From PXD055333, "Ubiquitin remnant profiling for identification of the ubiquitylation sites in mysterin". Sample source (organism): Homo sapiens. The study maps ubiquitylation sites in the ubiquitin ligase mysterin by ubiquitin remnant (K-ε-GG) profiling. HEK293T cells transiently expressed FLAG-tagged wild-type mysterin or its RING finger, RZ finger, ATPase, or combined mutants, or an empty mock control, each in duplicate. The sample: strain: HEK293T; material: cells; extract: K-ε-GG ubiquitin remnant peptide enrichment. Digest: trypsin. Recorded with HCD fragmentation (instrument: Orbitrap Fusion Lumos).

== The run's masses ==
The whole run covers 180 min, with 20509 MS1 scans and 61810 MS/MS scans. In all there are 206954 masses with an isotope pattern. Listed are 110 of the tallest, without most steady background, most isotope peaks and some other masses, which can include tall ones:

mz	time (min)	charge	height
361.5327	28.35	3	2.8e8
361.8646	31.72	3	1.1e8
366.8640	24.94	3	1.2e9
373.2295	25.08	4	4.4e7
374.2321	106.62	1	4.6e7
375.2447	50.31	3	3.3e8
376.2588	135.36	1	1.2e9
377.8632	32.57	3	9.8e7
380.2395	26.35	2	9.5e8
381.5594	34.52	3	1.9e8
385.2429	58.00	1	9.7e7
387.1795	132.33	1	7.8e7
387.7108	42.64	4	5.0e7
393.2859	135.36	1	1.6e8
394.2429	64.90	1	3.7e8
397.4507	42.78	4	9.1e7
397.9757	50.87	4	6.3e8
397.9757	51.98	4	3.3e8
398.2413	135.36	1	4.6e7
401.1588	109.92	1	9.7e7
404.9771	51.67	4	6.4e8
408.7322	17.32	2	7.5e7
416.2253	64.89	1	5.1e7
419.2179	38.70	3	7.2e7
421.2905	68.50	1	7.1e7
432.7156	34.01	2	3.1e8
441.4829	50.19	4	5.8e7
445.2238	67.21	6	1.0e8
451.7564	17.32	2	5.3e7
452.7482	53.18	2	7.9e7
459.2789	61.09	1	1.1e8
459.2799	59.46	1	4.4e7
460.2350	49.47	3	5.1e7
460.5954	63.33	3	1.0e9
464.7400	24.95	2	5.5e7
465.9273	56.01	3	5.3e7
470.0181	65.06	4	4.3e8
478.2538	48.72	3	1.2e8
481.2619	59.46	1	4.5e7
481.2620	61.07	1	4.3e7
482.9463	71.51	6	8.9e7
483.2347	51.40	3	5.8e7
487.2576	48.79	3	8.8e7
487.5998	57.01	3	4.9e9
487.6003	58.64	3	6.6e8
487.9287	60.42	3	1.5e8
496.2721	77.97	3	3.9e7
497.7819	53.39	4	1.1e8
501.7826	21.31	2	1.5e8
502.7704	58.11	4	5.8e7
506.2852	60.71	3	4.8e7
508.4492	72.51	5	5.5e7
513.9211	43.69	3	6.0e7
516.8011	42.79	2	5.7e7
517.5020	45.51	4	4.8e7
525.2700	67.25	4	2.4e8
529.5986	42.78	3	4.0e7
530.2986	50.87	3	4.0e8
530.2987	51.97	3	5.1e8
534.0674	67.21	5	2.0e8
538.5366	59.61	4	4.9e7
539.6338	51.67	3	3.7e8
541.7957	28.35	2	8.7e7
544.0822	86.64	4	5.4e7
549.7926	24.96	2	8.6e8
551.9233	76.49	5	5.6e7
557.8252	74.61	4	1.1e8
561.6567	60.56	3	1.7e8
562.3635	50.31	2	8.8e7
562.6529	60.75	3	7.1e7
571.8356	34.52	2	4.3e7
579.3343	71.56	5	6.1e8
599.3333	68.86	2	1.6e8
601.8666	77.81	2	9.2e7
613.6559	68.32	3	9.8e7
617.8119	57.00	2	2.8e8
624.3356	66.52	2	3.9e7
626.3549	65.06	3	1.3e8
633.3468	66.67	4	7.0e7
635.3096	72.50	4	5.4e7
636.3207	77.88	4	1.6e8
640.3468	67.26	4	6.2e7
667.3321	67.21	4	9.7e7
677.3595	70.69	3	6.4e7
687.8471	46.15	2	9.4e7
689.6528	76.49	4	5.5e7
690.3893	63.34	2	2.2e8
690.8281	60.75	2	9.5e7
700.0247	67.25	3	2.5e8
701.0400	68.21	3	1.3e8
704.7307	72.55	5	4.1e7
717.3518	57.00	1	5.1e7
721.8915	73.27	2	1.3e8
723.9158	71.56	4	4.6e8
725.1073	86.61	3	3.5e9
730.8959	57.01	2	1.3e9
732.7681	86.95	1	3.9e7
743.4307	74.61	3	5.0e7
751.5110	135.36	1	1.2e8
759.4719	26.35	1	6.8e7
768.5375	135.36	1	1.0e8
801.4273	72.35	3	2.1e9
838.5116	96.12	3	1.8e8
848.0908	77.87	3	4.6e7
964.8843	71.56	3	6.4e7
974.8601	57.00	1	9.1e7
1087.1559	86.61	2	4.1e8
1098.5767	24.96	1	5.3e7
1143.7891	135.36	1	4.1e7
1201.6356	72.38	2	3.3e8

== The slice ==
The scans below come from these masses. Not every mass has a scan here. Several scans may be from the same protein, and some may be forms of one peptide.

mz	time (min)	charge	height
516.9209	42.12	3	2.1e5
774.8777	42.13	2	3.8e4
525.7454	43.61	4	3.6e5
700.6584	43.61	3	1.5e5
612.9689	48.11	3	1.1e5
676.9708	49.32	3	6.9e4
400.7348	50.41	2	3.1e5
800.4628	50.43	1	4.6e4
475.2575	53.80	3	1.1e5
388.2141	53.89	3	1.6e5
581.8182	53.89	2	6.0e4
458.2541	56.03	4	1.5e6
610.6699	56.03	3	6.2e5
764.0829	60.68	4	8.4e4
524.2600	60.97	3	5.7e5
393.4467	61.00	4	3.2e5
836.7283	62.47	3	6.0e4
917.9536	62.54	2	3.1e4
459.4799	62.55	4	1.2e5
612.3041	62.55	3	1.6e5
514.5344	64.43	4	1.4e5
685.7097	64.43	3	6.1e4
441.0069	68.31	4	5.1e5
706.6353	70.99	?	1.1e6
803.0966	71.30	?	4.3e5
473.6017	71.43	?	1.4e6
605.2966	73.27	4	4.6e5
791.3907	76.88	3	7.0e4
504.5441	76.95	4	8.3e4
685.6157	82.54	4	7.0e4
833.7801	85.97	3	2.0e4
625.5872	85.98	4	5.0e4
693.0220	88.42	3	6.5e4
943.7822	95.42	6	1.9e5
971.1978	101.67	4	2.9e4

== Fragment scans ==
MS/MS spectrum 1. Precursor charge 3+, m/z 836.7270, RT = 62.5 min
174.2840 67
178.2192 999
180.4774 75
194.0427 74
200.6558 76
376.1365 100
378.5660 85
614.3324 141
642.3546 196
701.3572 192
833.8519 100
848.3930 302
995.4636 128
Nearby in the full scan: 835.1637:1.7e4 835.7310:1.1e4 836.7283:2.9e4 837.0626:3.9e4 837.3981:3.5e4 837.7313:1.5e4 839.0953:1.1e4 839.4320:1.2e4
Likeliest peptide: LSQK[GG]APSLEDGSDAFM[Oxidation]SPQDVR, 60%
Fragment matches: {"y(5)+": 614.3324, "b(5)+": 642.3546, "y(6)+": 701.3572, "y(7)+": 848.3930, "y(8)+": 995.4636}

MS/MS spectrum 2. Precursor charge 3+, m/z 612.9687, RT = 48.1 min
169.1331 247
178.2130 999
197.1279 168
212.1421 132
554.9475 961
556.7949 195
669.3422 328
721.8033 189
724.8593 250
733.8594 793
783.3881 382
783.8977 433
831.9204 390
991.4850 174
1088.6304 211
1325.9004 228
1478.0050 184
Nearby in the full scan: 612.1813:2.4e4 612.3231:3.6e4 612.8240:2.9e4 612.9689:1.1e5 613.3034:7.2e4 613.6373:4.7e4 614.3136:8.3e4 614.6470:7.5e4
Likeliest peptide: SSPVEFEC[Carbamidomethyl]INEK[GG]KR, 45%; or SSPVEFEC[Carbamidomethyl]INEKK[GG]R, 45%
The doubt is over which residue is modified.
Fragment matches for the first candidate: {"y(12)+++": 554.9475, "y(9)++": 669.3422, "y(10)-H2O++": 724.8593, "y(10)++": 733.8594, "y(11)++": 783.3881, "y(12)++": 831.9204}

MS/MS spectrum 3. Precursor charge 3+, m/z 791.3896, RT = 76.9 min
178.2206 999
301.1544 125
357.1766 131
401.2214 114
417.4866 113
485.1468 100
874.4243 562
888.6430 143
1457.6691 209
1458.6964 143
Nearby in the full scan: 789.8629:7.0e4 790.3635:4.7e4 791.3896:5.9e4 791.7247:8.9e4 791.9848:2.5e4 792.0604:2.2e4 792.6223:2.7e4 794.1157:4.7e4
Likeliest peptide: LQDLAGGIFPEDEIPEK[GG]AC[Carbamidomethyl]R, 60%
Fragment matches: {"b(3)+": 357.1766, "y(6)+": 874.4243, "y(11)+": 1457.6691}

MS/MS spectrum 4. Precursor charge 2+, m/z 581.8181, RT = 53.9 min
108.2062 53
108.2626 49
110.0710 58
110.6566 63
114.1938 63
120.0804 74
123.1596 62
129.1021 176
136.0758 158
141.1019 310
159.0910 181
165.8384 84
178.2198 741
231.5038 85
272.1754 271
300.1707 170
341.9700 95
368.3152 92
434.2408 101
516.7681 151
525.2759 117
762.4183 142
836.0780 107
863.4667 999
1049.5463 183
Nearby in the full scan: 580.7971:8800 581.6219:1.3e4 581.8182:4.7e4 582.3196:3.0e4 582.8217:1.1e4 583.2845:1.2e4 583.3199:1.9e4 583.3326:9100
Likeliest peptide: IWTEK[GG]IMK, 85%; or IWTEKIMK[GG], 5%
The doubt is over which residue is modified.
Fragment matches for the first candidate: {"y(1)-H2O+": 129.1021, "W immonium": 159.0910, "a(2)+": 272.1754, "b(2)+": 300.1707, "b(6)-H2O++": 434.2408, "y(7)-NH3++": 516.7681, "y(7)++": 525.2759, "y(5)+": 762.4183, "y(6)+": 863.4667, "y(7)+": 1049.5463}

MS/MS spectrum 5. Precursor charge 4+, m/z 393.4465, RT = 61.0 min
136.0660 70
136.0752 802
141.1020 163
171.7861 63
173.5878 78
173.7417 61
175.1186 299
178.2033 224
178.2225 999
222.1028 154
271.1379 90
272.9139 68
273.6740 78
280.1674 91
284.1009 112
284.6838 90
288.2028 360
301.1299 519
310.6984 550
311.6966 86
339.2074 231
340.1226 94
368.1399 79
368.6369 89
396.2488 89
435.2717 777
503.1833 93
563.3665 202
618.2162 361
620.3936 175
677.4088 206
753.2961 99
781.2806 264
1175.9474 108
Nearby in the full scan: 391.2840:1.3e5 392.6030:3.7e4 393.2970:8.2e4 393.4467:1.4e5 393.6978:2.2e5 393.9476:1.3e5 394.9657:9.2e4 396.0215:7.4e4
Likeliest peptide: YHSDDYIK[GG]FLR, 99%
Fragment matches: {"Y immonium": 136.0752, "y(1)+": 175.1186, "y(2)+": 288.2028, "b(2)+": 301.1299, "y(4)++": 339.2074, "internal HSD": 340.1226, "y(3)+": 435.2717, "b(4)+": 503.1833, "b(5)+": 618.2162, "y(4)+": 677.4088, "b(6)+": 781.2806}

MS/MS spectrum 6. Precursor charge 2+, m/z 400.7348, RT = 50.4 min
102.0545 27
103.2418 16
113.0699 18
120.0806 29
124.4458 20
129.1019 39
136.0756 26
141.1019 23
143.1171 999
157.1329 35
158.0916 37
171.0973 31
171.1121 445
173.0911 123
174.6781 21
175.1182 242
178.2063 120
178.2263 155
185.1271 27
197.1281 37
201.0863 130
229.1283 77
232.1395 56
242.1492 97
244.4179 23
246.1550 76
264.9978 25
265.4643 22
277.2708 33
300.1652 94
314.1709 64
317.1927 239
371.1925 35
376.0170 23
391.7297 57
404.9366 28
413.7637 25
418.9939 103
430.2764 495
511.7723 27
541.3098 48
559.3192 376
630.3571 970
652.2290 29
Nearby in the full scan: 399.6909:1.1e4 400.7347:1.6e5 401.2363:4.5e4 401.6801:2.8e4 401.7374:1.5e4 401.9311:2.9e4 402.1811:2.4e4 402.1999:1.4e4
Likeliest peptide: GLAELAAR, 99%
Fragment matches: {"E immonium": 102.0545, "a(2)+": 143.1171, "internal LA-CO": 157.1329, "y(1)-NH3+": 158.0916, "b(2)+": 171.1121, "internal AE-CO": 173.0911, "y(1)+": 175.1182, "internal LA": 185.1271, "internal AE": 201.0863, "y(2)-NH3+": 229.1283, "b(3)+": 242.1492, "y(2)+": 246.1550, "y(3)-NH3+": 300.1652, "internal LAE": 314.1709, "y(3)+": 317.1927, "b(4)+": 371.1925, "prec-H2O++": 391.7297, "y(4)+": 430.2764, "y(5)-H2O+": 541.3098, "y(5)+": 559.3192, "y(6)+": 630.3571}

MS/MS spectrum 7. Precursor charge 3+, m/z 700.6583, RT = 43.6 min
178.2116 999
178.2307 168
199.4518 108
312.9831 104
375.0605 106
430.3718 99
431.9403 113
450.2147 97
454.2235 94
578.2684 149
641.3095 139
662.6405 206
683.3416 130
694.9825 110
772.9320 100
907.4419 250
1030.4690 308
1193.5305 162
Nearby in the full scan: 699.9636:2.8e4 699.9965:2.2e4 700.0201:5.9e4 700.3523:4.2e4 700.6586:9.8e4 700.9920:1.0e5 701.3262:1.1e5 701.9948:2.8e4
Likeliest peptide: SIRPDNMSEYSK[GG]QM[Oxidation]QR, 90%
Fragment matches: {"y(3)+": 450.2147, "y(6)++": 454.2235, "y(4)+": 578.2684, "b(6)+": 683.3416, "prec-NH3+++": 694.9825, "y(6)+": 907.4419, "b(9)+": 1030.4690, "b(10)+": 1193.5305}

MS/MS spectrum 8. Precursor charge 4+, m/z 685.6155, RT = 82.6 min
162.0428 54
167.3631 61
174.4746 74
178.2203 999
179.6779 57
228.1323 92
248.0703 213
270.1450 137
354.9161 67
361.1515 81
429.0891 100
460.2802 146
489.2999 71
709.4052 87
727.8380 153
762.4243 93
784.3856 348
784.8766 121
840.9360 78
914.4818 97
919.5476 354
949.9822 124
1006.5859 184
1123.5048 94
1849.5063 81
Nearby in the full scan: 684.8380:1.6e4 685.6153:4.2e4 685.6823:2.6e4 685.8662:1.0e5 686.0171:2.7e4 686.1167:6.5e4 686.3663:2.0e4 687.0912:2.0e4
Likeliest peptide: SC[Carbamidomethyl]LPQIK[GG]LYGPTNFSPIINHVAR, 60%
Fragment matches: {"b(2)+": 248.0703, "b(3)+": 361.1515, "y(8)++": 460.2802, "y(6)+": 709.4052, "y(8)+": 919.5476, "y(9)+": 1006.5859}

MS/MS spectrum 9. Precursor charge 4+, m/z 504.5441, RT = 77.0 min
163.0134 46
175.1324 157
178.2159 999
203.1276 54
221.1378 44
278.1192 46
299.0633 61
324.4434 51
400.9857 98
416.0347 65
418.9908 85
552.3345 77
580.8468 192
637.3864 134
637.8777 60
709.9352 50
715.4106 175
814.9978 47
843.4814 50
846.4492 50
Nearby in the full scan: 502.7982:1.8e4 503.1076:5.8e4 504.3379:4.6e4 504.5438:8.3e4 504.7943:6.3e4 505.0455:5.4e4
Likeliest peptide: AVSELELLGFIKPTK[GG]QK, 80%; or AVSELELLGFIKPTKQK[GG], 10%
The doubt is over which residue is modified.
Fragment matches for the first candidate: {"y(8)++": 552.3345, "y(9)++": 580.8468, "y(10)++": 637.3864, "y(5)+": 715.4106, "y(13)++": 814.9978}

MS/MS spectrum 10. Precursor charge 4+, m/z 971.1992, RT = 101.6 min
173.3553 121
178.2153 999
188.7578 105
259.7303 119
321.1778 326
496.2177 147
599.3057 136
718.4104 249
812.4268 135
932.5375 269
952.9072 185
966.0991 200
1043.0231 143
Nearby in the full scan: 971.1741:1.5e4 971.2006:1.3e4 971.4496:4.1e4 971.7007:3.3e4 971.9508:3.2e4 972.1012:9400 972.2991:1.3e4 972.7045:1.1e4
Likeliest peptide: FGVYDIDNK[GG]TIELSDDDFLGEC[Carbamidomethyl]EC[Carbamidomethyl]TLGQIVSSK, 60%
Fragment matches: {"y(3)+": 321.1778, "y(7)+": 718.4104, "y(9)+": 932.5375}

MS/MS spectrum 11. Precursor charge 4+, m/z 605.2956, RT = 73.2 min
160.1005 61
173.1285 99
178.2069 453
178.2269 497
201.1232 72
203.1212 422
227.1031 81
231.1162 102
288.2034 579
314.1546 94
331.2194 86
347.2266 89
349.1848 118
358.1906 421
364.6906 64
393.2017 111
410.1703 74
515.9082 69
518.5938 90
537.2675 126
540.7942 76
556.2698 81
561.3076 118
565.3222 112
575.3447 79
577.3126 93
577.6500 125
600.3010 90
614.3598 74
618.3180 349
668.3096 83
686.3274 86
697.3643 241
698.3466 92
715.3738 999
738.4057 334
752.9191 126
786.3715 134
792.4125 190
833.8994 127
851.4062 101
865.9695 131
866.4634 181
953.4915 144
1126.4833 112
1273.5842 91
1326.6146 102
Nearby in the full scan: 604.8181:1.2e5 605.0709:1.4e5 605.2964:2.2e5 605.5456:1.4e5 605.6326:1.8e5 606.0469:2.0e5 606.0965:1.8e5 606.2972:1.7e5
Likeliest peptide: VMTVSFHK[GG]YGEYFPGTGDLR, 90%
Fragment matches: {"internal TV-CO": 173.1285, "internal TV": 201.1232, "a(2)+": 203.1212, "b(2)+": 231.1162, "y(2)+": 288.2034, "b(3)-H2O+": 314.1546, "y(7)-H2O++": 349.1848, "y(7)++": 358.1906, "y(6)+": 618.3180, "y(7)-H2O+": 697.3643, "y(7)-NH3+": 698.3466, "y(7)+": 715.3738}

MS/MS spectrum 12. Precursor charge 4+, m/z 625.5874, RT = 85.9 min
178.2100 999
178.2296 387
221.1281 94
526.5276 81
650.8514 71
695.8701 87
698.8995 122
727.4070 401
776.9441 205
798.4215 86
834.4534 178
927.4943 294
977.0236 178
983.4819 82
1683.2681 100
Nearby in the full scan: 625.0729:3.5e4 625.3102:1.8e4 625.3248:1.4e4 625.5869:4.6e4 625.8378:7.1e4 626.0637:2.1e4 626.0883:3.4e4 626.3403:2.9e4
Likeliest peptide: GITFQVWDVGGQEK[GG]LRPLWR, 90%
Fragment matches: {"y(10)++": 698.8995, "y(11)++": 727.4070, "y(12)++": 776.9441, "y(13)++": 834.4534, "y(14)++": 927.4943, "y(15)++": 977.0236}

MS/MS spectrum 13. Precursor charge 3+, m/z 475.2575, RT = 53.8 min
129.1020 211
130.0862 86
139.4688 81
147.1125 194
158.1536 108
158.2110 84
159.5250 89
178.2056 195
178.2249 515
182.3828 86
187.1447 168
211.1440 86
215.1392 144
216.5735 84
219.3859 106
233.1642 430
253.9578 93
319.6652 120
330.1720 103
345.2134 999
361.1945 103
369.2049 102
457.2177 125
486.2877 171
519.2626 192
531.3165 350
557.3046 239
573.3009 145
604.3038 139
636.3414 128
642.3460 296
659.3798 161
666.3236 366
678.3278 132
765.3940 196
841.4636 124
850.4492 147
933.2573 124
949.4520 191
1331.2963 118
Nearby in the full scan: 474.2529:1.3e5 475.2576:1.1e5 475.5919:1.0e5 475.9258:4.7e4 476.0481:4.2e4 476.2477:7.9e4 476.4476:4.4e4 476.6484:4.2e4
Likeliest peptide: FK[GG]EFVQSVPTK, 99%
Fragment matches: {"y(1)-H2O+": 129.1020, "y(1)-NH3+": 130.0862, "y(1)+": 147.1125, "y(3)+": 345.2134, "b(3)+": 519.2626, "y(5)+": 531.3165, "y(6)-NH3+": 642.3460, "y(6)+": 659.3798, "b(4)+": 666.3236, "b(5)+": 765.3940}

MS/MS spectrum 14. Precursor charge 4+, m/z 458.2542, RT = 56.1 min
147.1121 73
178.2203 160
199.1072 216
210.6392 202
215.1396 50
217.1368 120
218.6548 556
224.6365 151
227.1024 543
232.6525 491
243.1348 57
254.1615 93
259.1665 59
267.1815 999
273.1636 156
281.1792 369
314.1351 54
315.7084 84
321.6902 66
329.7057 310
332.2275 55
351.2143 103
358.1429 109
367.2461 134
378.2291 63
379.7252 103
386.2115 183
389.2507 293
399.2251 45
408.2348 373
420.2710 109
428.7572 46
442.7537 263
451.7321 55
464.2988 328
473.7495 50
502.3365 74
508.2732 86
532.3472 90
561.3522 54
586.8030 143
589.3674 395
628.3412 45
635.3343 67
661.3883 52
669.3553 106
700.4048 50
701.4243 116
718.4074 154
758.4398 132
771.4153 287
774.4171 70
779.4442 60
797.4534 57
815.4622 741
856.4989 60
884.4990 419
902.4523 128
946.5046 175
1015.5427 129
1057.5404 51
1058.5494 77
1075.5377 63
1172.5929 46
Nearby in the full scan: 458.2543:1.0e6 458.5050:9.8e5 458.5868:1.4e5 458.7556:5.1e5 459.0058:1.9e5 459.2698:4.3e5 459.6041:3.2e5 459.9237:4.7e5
Likeliest peptide: LPRPPPPEMPESLK[GG]K, 99%
Fragment matches: {"y(1)+": 147.1121, "internal PE-CO": 199.1072, "internal PE": 227.1024, "b(4)++": 232.6525, "internal PR": 254.1615, "b(5)++": 281.1792, "internal PES": 314.1351, "b(6)++": 329.7057, "internal PRP": 351.2143, "internal PEM": 358.1429, "b(3)+": 367.2461, "b(7)++": 378.2291, "y(2)+": 389.2507, "y(6)-H2O++": 399.2251, "y(6)++": 408.2348, "b(8)++": 442.7537, "b(4)+": 464.2988, "y(3)+": 502.3365, "b(9)++": 508.2732, "b(5)+": 561.3522, "y(9)++": 586.8030, "y(4)+": 589.3674, "y(10)++": 635.3343, "internal PESLK[GG]": 669.3553, "y(5)-H2O+": 700.4048, "y(5)+": 718.4074, "y(6)-H2O+": 797.4534, "y(6)+": 815.4622, "a(8)+": 856.4989, "b(8)+": 884.4990, "y(7)+": 946.5046, "b(9)+": 1015.5427, "y(8)-H2O+": 1057.5404, "y(8)+": 1075.5377, "y(9)+": 1172.5929}

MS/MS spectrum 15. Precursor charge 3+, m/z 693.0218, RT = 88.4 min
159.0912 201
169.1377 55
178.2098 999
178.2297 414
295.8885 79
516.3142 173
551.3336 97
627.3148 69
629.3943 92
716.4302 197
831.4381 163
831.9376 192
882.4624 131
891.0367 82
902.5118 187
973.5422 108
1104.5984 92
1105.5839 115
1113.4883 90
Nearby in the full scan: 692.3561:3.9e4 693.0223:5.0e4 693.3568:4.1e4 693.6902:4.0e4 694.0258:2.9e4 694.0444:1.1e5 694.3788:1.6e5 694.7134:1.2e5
Likeliest peptide: AGWTPEGK[GG]YAWSILLDR, 90%
Fragment matches: {"W immonium": 159.0912, "y(4)+": 516.3142, "y(5)+": 629.3943, "y(6)+": 716.4302, "y(13)++": 831.4381, "y(13)++ isotope": 831.9376, "y(7)+": 902.5118, "y(8)+": 973.5422}

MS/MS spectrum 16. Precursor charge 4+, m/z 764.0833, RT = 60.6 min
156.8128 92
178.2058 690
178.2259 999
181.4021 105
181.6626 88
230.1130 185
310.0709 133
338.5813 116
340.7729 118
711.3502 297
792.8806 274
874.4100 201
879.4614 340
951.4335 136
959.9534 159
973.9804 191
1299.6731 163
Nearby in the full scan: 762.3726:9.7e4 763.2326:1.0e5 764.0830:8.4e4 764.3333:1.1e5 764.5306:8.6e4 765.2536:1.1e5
Likeliest peptide: VC[Carbamidomethyl]YYYDGDVGNYYYGQGHPMK[GG]PHR, 60%
Fragment matches: {"y(11)++": 711.3502, "y(12)++": 792.8806, "y(13)++": 874.4100, "y(6)+": 879.4614, "y(15)-NH3++": 951.4335, "y(15)++": 959.9534}

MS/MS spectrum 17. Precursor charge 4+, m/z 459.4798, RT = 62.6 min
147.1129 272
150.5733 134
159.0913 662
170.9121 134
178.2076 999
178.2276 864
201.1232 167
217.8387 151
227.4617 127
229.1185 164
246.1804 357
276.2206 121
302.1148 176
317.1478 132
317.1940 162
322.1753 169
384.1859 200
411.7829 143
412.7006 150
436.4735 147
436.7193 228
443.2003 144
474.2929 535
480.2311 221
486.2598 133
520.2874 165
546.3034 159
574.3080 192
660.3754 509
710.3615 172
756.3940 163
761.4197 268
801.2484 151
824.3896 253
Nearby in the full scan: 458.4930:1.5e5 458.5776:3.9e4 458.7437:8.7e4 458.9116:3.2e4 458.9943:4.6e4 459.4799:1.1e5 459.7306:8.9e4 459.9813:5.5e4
Likeliest peptide: K[GG]THIDDYSTWDIVK, 90%
Fragment matches: {"y(1)+": 147.1129, "W immonium": 159.0913, "y(2)+": 246.1804, "y(5)-NH3++": 322.1753, "b(6)++": 412.7006, "y(4)+": 474.2929, "y(5)+": 660.3754, "y(6)+": 761.4197, "b(6)+": 824.3896}

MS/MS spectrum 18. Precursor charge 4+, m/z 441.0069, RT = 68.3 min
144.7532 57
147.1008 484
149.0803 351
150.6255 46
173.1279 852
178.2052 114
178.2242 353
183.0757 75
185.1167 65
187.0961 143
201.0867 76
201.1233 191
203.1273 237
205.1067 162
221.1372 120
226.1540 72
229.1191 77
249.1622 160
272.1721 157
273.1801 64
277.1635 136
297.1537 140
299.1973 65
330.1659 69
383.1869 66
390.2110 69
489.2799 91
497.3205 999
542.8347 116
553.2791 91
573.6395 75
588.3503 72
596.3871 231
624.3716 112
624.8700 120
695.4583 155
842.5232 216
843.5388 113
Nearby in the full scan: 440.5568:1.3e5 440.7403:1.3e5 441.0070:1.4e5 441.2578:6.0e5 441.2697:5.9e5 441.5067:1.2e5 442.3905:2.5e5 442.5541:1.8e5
Likeliest peptide: TVEALYK[GG]FVVPKPR, 99%
Fragment matches: {"a(2)+": 173.1279, "internal EA-H2O": 183.0757, "internal EA": 201.0867, "b(2)+": 201.1233, "internal PK": 226.1540, "internal VE": 229.1191, "y(4)++": 249.1622, "y(2)+": 272.1721, "b(3)+": 330.1659, "internal K[GG]F": 390.2110, "internal K[GG]FV": 489.2799, "y(4)+": 497.3205, "y(8)++": 542.8347, "internal YK[GG]F": 553.2791, "internal K[GG]FVV": 588.3503, "y(5)+": 596.3871, "y(9)++": 624.3716, "y(9)++ isotope": 624.8700, "y(6)+": 695.4583, "y(7)+": 842.5232}

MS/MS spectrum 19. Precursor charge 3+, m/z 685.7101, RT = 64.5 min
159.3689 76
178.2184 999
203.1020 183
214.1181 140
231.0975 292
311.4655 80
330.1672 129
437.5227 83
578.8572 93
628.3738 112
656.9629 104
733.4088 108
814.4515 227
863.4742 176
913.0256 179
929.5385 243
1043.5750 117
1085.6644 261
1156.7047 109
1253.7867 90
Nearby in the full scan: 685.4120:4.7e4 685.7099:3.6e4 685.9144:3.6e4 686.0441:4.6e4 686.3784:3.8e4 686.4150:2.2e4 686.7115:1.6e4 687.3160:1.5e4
Likeliest peptide: TEVVK[GG]NNLNPVWRPFK, 90%
Fragment matches: {"a(2)+": 203.1020, "b(2)+": 231.0975, "b(3)+": 330.1672, "y(5)+": 733.4088, "y(13)++": 863.4742, "y(14)++": 913.0256, "y(7)+": 929.5385, "y(8)+": 1043.5750}

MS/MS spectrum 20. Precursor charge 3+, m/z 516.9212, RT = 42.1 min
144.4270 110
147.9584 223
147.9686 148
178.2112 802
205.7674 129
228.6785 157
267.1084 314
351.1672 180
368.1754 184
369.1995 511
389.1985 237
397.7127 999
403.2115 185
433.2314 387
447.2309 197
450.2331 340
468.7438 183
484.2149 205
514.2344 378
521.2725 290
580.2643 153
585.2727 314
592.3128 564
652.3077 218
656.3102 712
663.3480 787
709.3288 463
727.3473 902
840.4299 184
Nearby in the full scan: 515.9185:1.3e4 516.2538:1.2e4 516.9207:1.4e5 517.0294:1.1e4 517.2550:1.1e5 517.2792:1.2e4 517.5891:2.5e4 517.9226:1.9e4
Likeliest peptide: HEAEK[GG]LAAAYGM[Oxidation]K, 99%
Fragment matches: {"b(2)+": 267.1084, "y(3)+": 351.1672, "b(7)++": 447.2309, "y(4)-CH4SO+": 450.2331, "y(4)+": 514.2344, "y(5)-CH4SO+": 521.2725, "y(5)+": 585.2727, "y(6)-CH4SO+": 592.3128, "y(6)+": 656.3102, "y(7)-CH4SO+": 663.3480, "b(5)+": 709.3288, "y(7)+": 727.3473, "y(8)+": 840.4299}

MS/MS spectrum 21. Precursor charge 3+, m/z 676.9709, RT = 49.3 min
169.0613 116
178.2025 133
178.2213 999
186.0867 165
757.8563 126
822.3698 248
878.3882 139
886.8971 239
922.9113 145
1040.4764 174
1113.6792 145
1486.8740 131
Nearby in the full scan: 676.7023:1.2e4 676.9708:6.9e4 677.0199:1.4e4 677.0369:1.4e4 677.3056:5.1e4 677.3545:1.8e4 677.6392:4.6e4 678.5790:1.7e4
Likeliest peptide: ANAEEMTK[GG]YHSDDYIK, 85%
Fragment matches: {"b(2)-NH3+": 169.0613, "b(2)+": 186.0867, "y(11)++": 757.8563, "y(12)++": 822.3698, "y(13)-NH3++": 878.3882, "y(13)++": 886.8971, "y(8)+": 1040.4764}

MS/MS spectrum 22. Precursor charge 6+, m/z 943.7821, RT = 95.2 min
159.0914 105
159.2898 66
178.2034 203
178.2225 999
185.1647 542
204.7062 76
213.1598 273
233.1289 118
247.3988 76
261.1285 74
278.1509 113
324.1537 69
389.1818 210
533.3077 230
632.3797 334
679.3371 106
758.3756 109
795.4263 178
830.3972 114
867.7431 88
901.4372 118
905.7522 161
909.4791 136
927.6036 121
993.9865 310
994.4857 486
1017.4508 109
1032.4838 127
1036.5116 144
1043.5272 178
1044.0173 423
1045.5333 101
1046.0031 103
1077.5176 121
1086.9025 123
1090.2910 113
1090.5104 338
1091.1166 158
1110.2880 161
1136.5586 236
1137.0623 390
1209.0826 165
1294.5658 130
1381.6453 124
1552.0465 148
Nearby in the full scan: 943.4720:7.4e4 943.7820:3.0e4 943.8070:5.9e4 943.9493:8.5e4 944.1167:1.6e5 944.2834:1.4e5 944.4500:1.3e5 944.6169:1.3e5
Likeliest peptide: unknown

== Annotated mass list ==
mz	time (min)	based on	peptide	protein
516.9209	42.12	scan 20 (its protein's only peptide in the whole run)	HEAEK[GG]LAAAYGM[Oxidation]K	RAB39B (rests on one peptide)
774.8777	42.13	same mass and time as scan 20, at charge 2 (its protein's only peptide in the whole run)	HEAEK[GG]LAAAYGM[Oxidation]K	RAB39B (rests on one peptide)
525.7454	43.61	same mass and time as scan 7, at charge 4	SIRPDNMSEYSK[GG]QM[Oxidation]QR	HDAC1 (or a close relative)
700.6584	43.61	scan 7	SIRPDNMSEYSK[GG]QM[Oxidation]QR	HDAC1 (or a close relative)
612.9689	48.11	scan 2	SSPVEFEC[Carbamidomethyl]INEK[GG]KR (site uncertain)	CPNE3
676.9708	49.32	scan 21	ANAEEMTK[GG]YHSDDYIK	HDAC1
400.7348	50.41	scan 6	GLAELAAR	GPS1
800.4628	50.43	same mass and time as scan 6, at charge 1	GLAELAAR	GPS1
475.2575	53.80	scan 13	FK[GG]EFVQSVPTK	ARL4D
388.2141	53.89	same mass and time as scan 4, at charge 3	IWTEK[GG]IMK (site uncertain)	SH3GLB1
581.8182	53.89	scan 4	IWTEK[GG]IMK (site uncertain)	SH3GLB1
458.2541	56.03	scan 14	LPRPPPPEMPESLK[GG]K	SLC25A3 (or a close relative)
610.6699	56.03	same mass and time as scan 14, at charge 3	LPRPPPPEMPESLK[GG]K	SLC25A3 (or a close relative)
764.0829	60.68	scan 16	VC[Carbamidomethyl]YYYDGDVGNYYYGQGHPMK[GG]PHR (uncertain)	HDAC1, if the peptide is right
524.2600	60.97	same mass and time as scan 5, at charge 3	YHSDDYIK[GG]FLR	HDAC1
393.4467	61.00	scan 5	YHSDDYIK[GG]FLR	HDAC1
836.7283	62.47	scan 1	LSQK[GG]APSLEDGSDAFM[Oxidation]SPQDVR (uncertain)	SLC43A1, if the peptide is right
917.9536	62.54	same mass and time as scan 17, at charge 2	K[GG]THIDDYSTWDIVK	ZDHHC17
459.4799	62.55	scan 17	K[GG]THIDDYSTWDIVK	ZDHHC17
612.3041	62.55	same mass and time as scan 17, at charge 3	K[GG]THIDDYSTWDIVK	ZDHHC17
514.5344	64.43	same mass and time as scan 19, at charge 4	TEVVK[GG]NNLNPVWRPFK	CPNE3
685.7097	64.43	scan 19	TEVVK[GG]NNLNPVWRPFK	CPNE3
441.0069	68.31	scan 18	TVEALYK[GG]FVVPKPR	SLC25A3 (or a close relative)
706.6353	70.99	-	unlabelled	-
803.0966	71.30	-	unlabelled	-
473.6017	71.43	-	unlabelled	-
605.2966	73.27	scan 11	VMTVSFHK[GG]YGEYFPGTGDLR	HDAC1 (or a close relative)
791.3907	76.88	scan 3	LQDLAGGIFPEDEIPEK[GG]AC[Carbamidomethyl]R (uncertain)	RRP1, if the peptide is right
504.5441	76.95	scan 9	AVSELELLGFIKPTK[GG]QK (site uncertain)	ORC3
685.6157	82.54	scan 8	SC[Carbamidomethyl]LPQIK[GG]LYGPTNFSPIINHVAR (uncertain)	CPNE3, if the peptide is right
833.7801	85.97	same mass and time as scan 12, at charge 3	GITFQVWDVGGQEK[GG]LRPLWR	ARL4D
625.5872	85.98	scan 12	GITFQVWDVGGQEK[GG]LRPLWR	ARL4D
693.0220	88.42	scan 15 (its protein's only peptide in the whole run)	AGWTPEGK[GG]YAWSILLDR	DPP8 (rests on one peptide)
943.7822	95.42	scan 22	unlabelled	-
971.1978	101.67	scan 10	FGVYDIDNK[GG]TIELSDDDFLGEC[Carbamidomethyl]EC[Carbamidomethyl]TLGQIVSSK (uncertain)	CPNE3, if the peptide is right

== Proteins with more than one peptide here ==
- Scans 2 and 19: 2 peptides of Copine-3 (CPNE3, O75131). These scans cover residues 180-195 and 242-255 of its 537 residues. Scans 8 and 10 may belong here too.
- Scans 5, 7, 11 and 21: 4 peptides of Histone deacetylase 1 (HDAC1, Q13547). These scans cover residues 59-93 and 193-212 of its 482 residues. 2 of the peptides could also come from a close relative. Scan 16 may belong here too.
- Scans 12 and 13: 2 peptides of ADP-ribosylation factor-like protein 4D (ARL4D, P49703). These scans cover residues 43-53 and 69-88 of its 201 residues.
- Scans 14 and 18: 2 peptides of Isoform B of Solute carrier family 25 member 3 (SLC25A3, Q00325-2). These scans cover residues 240-253 and 341-355 of its 361 residues. Each could also come from a close relative.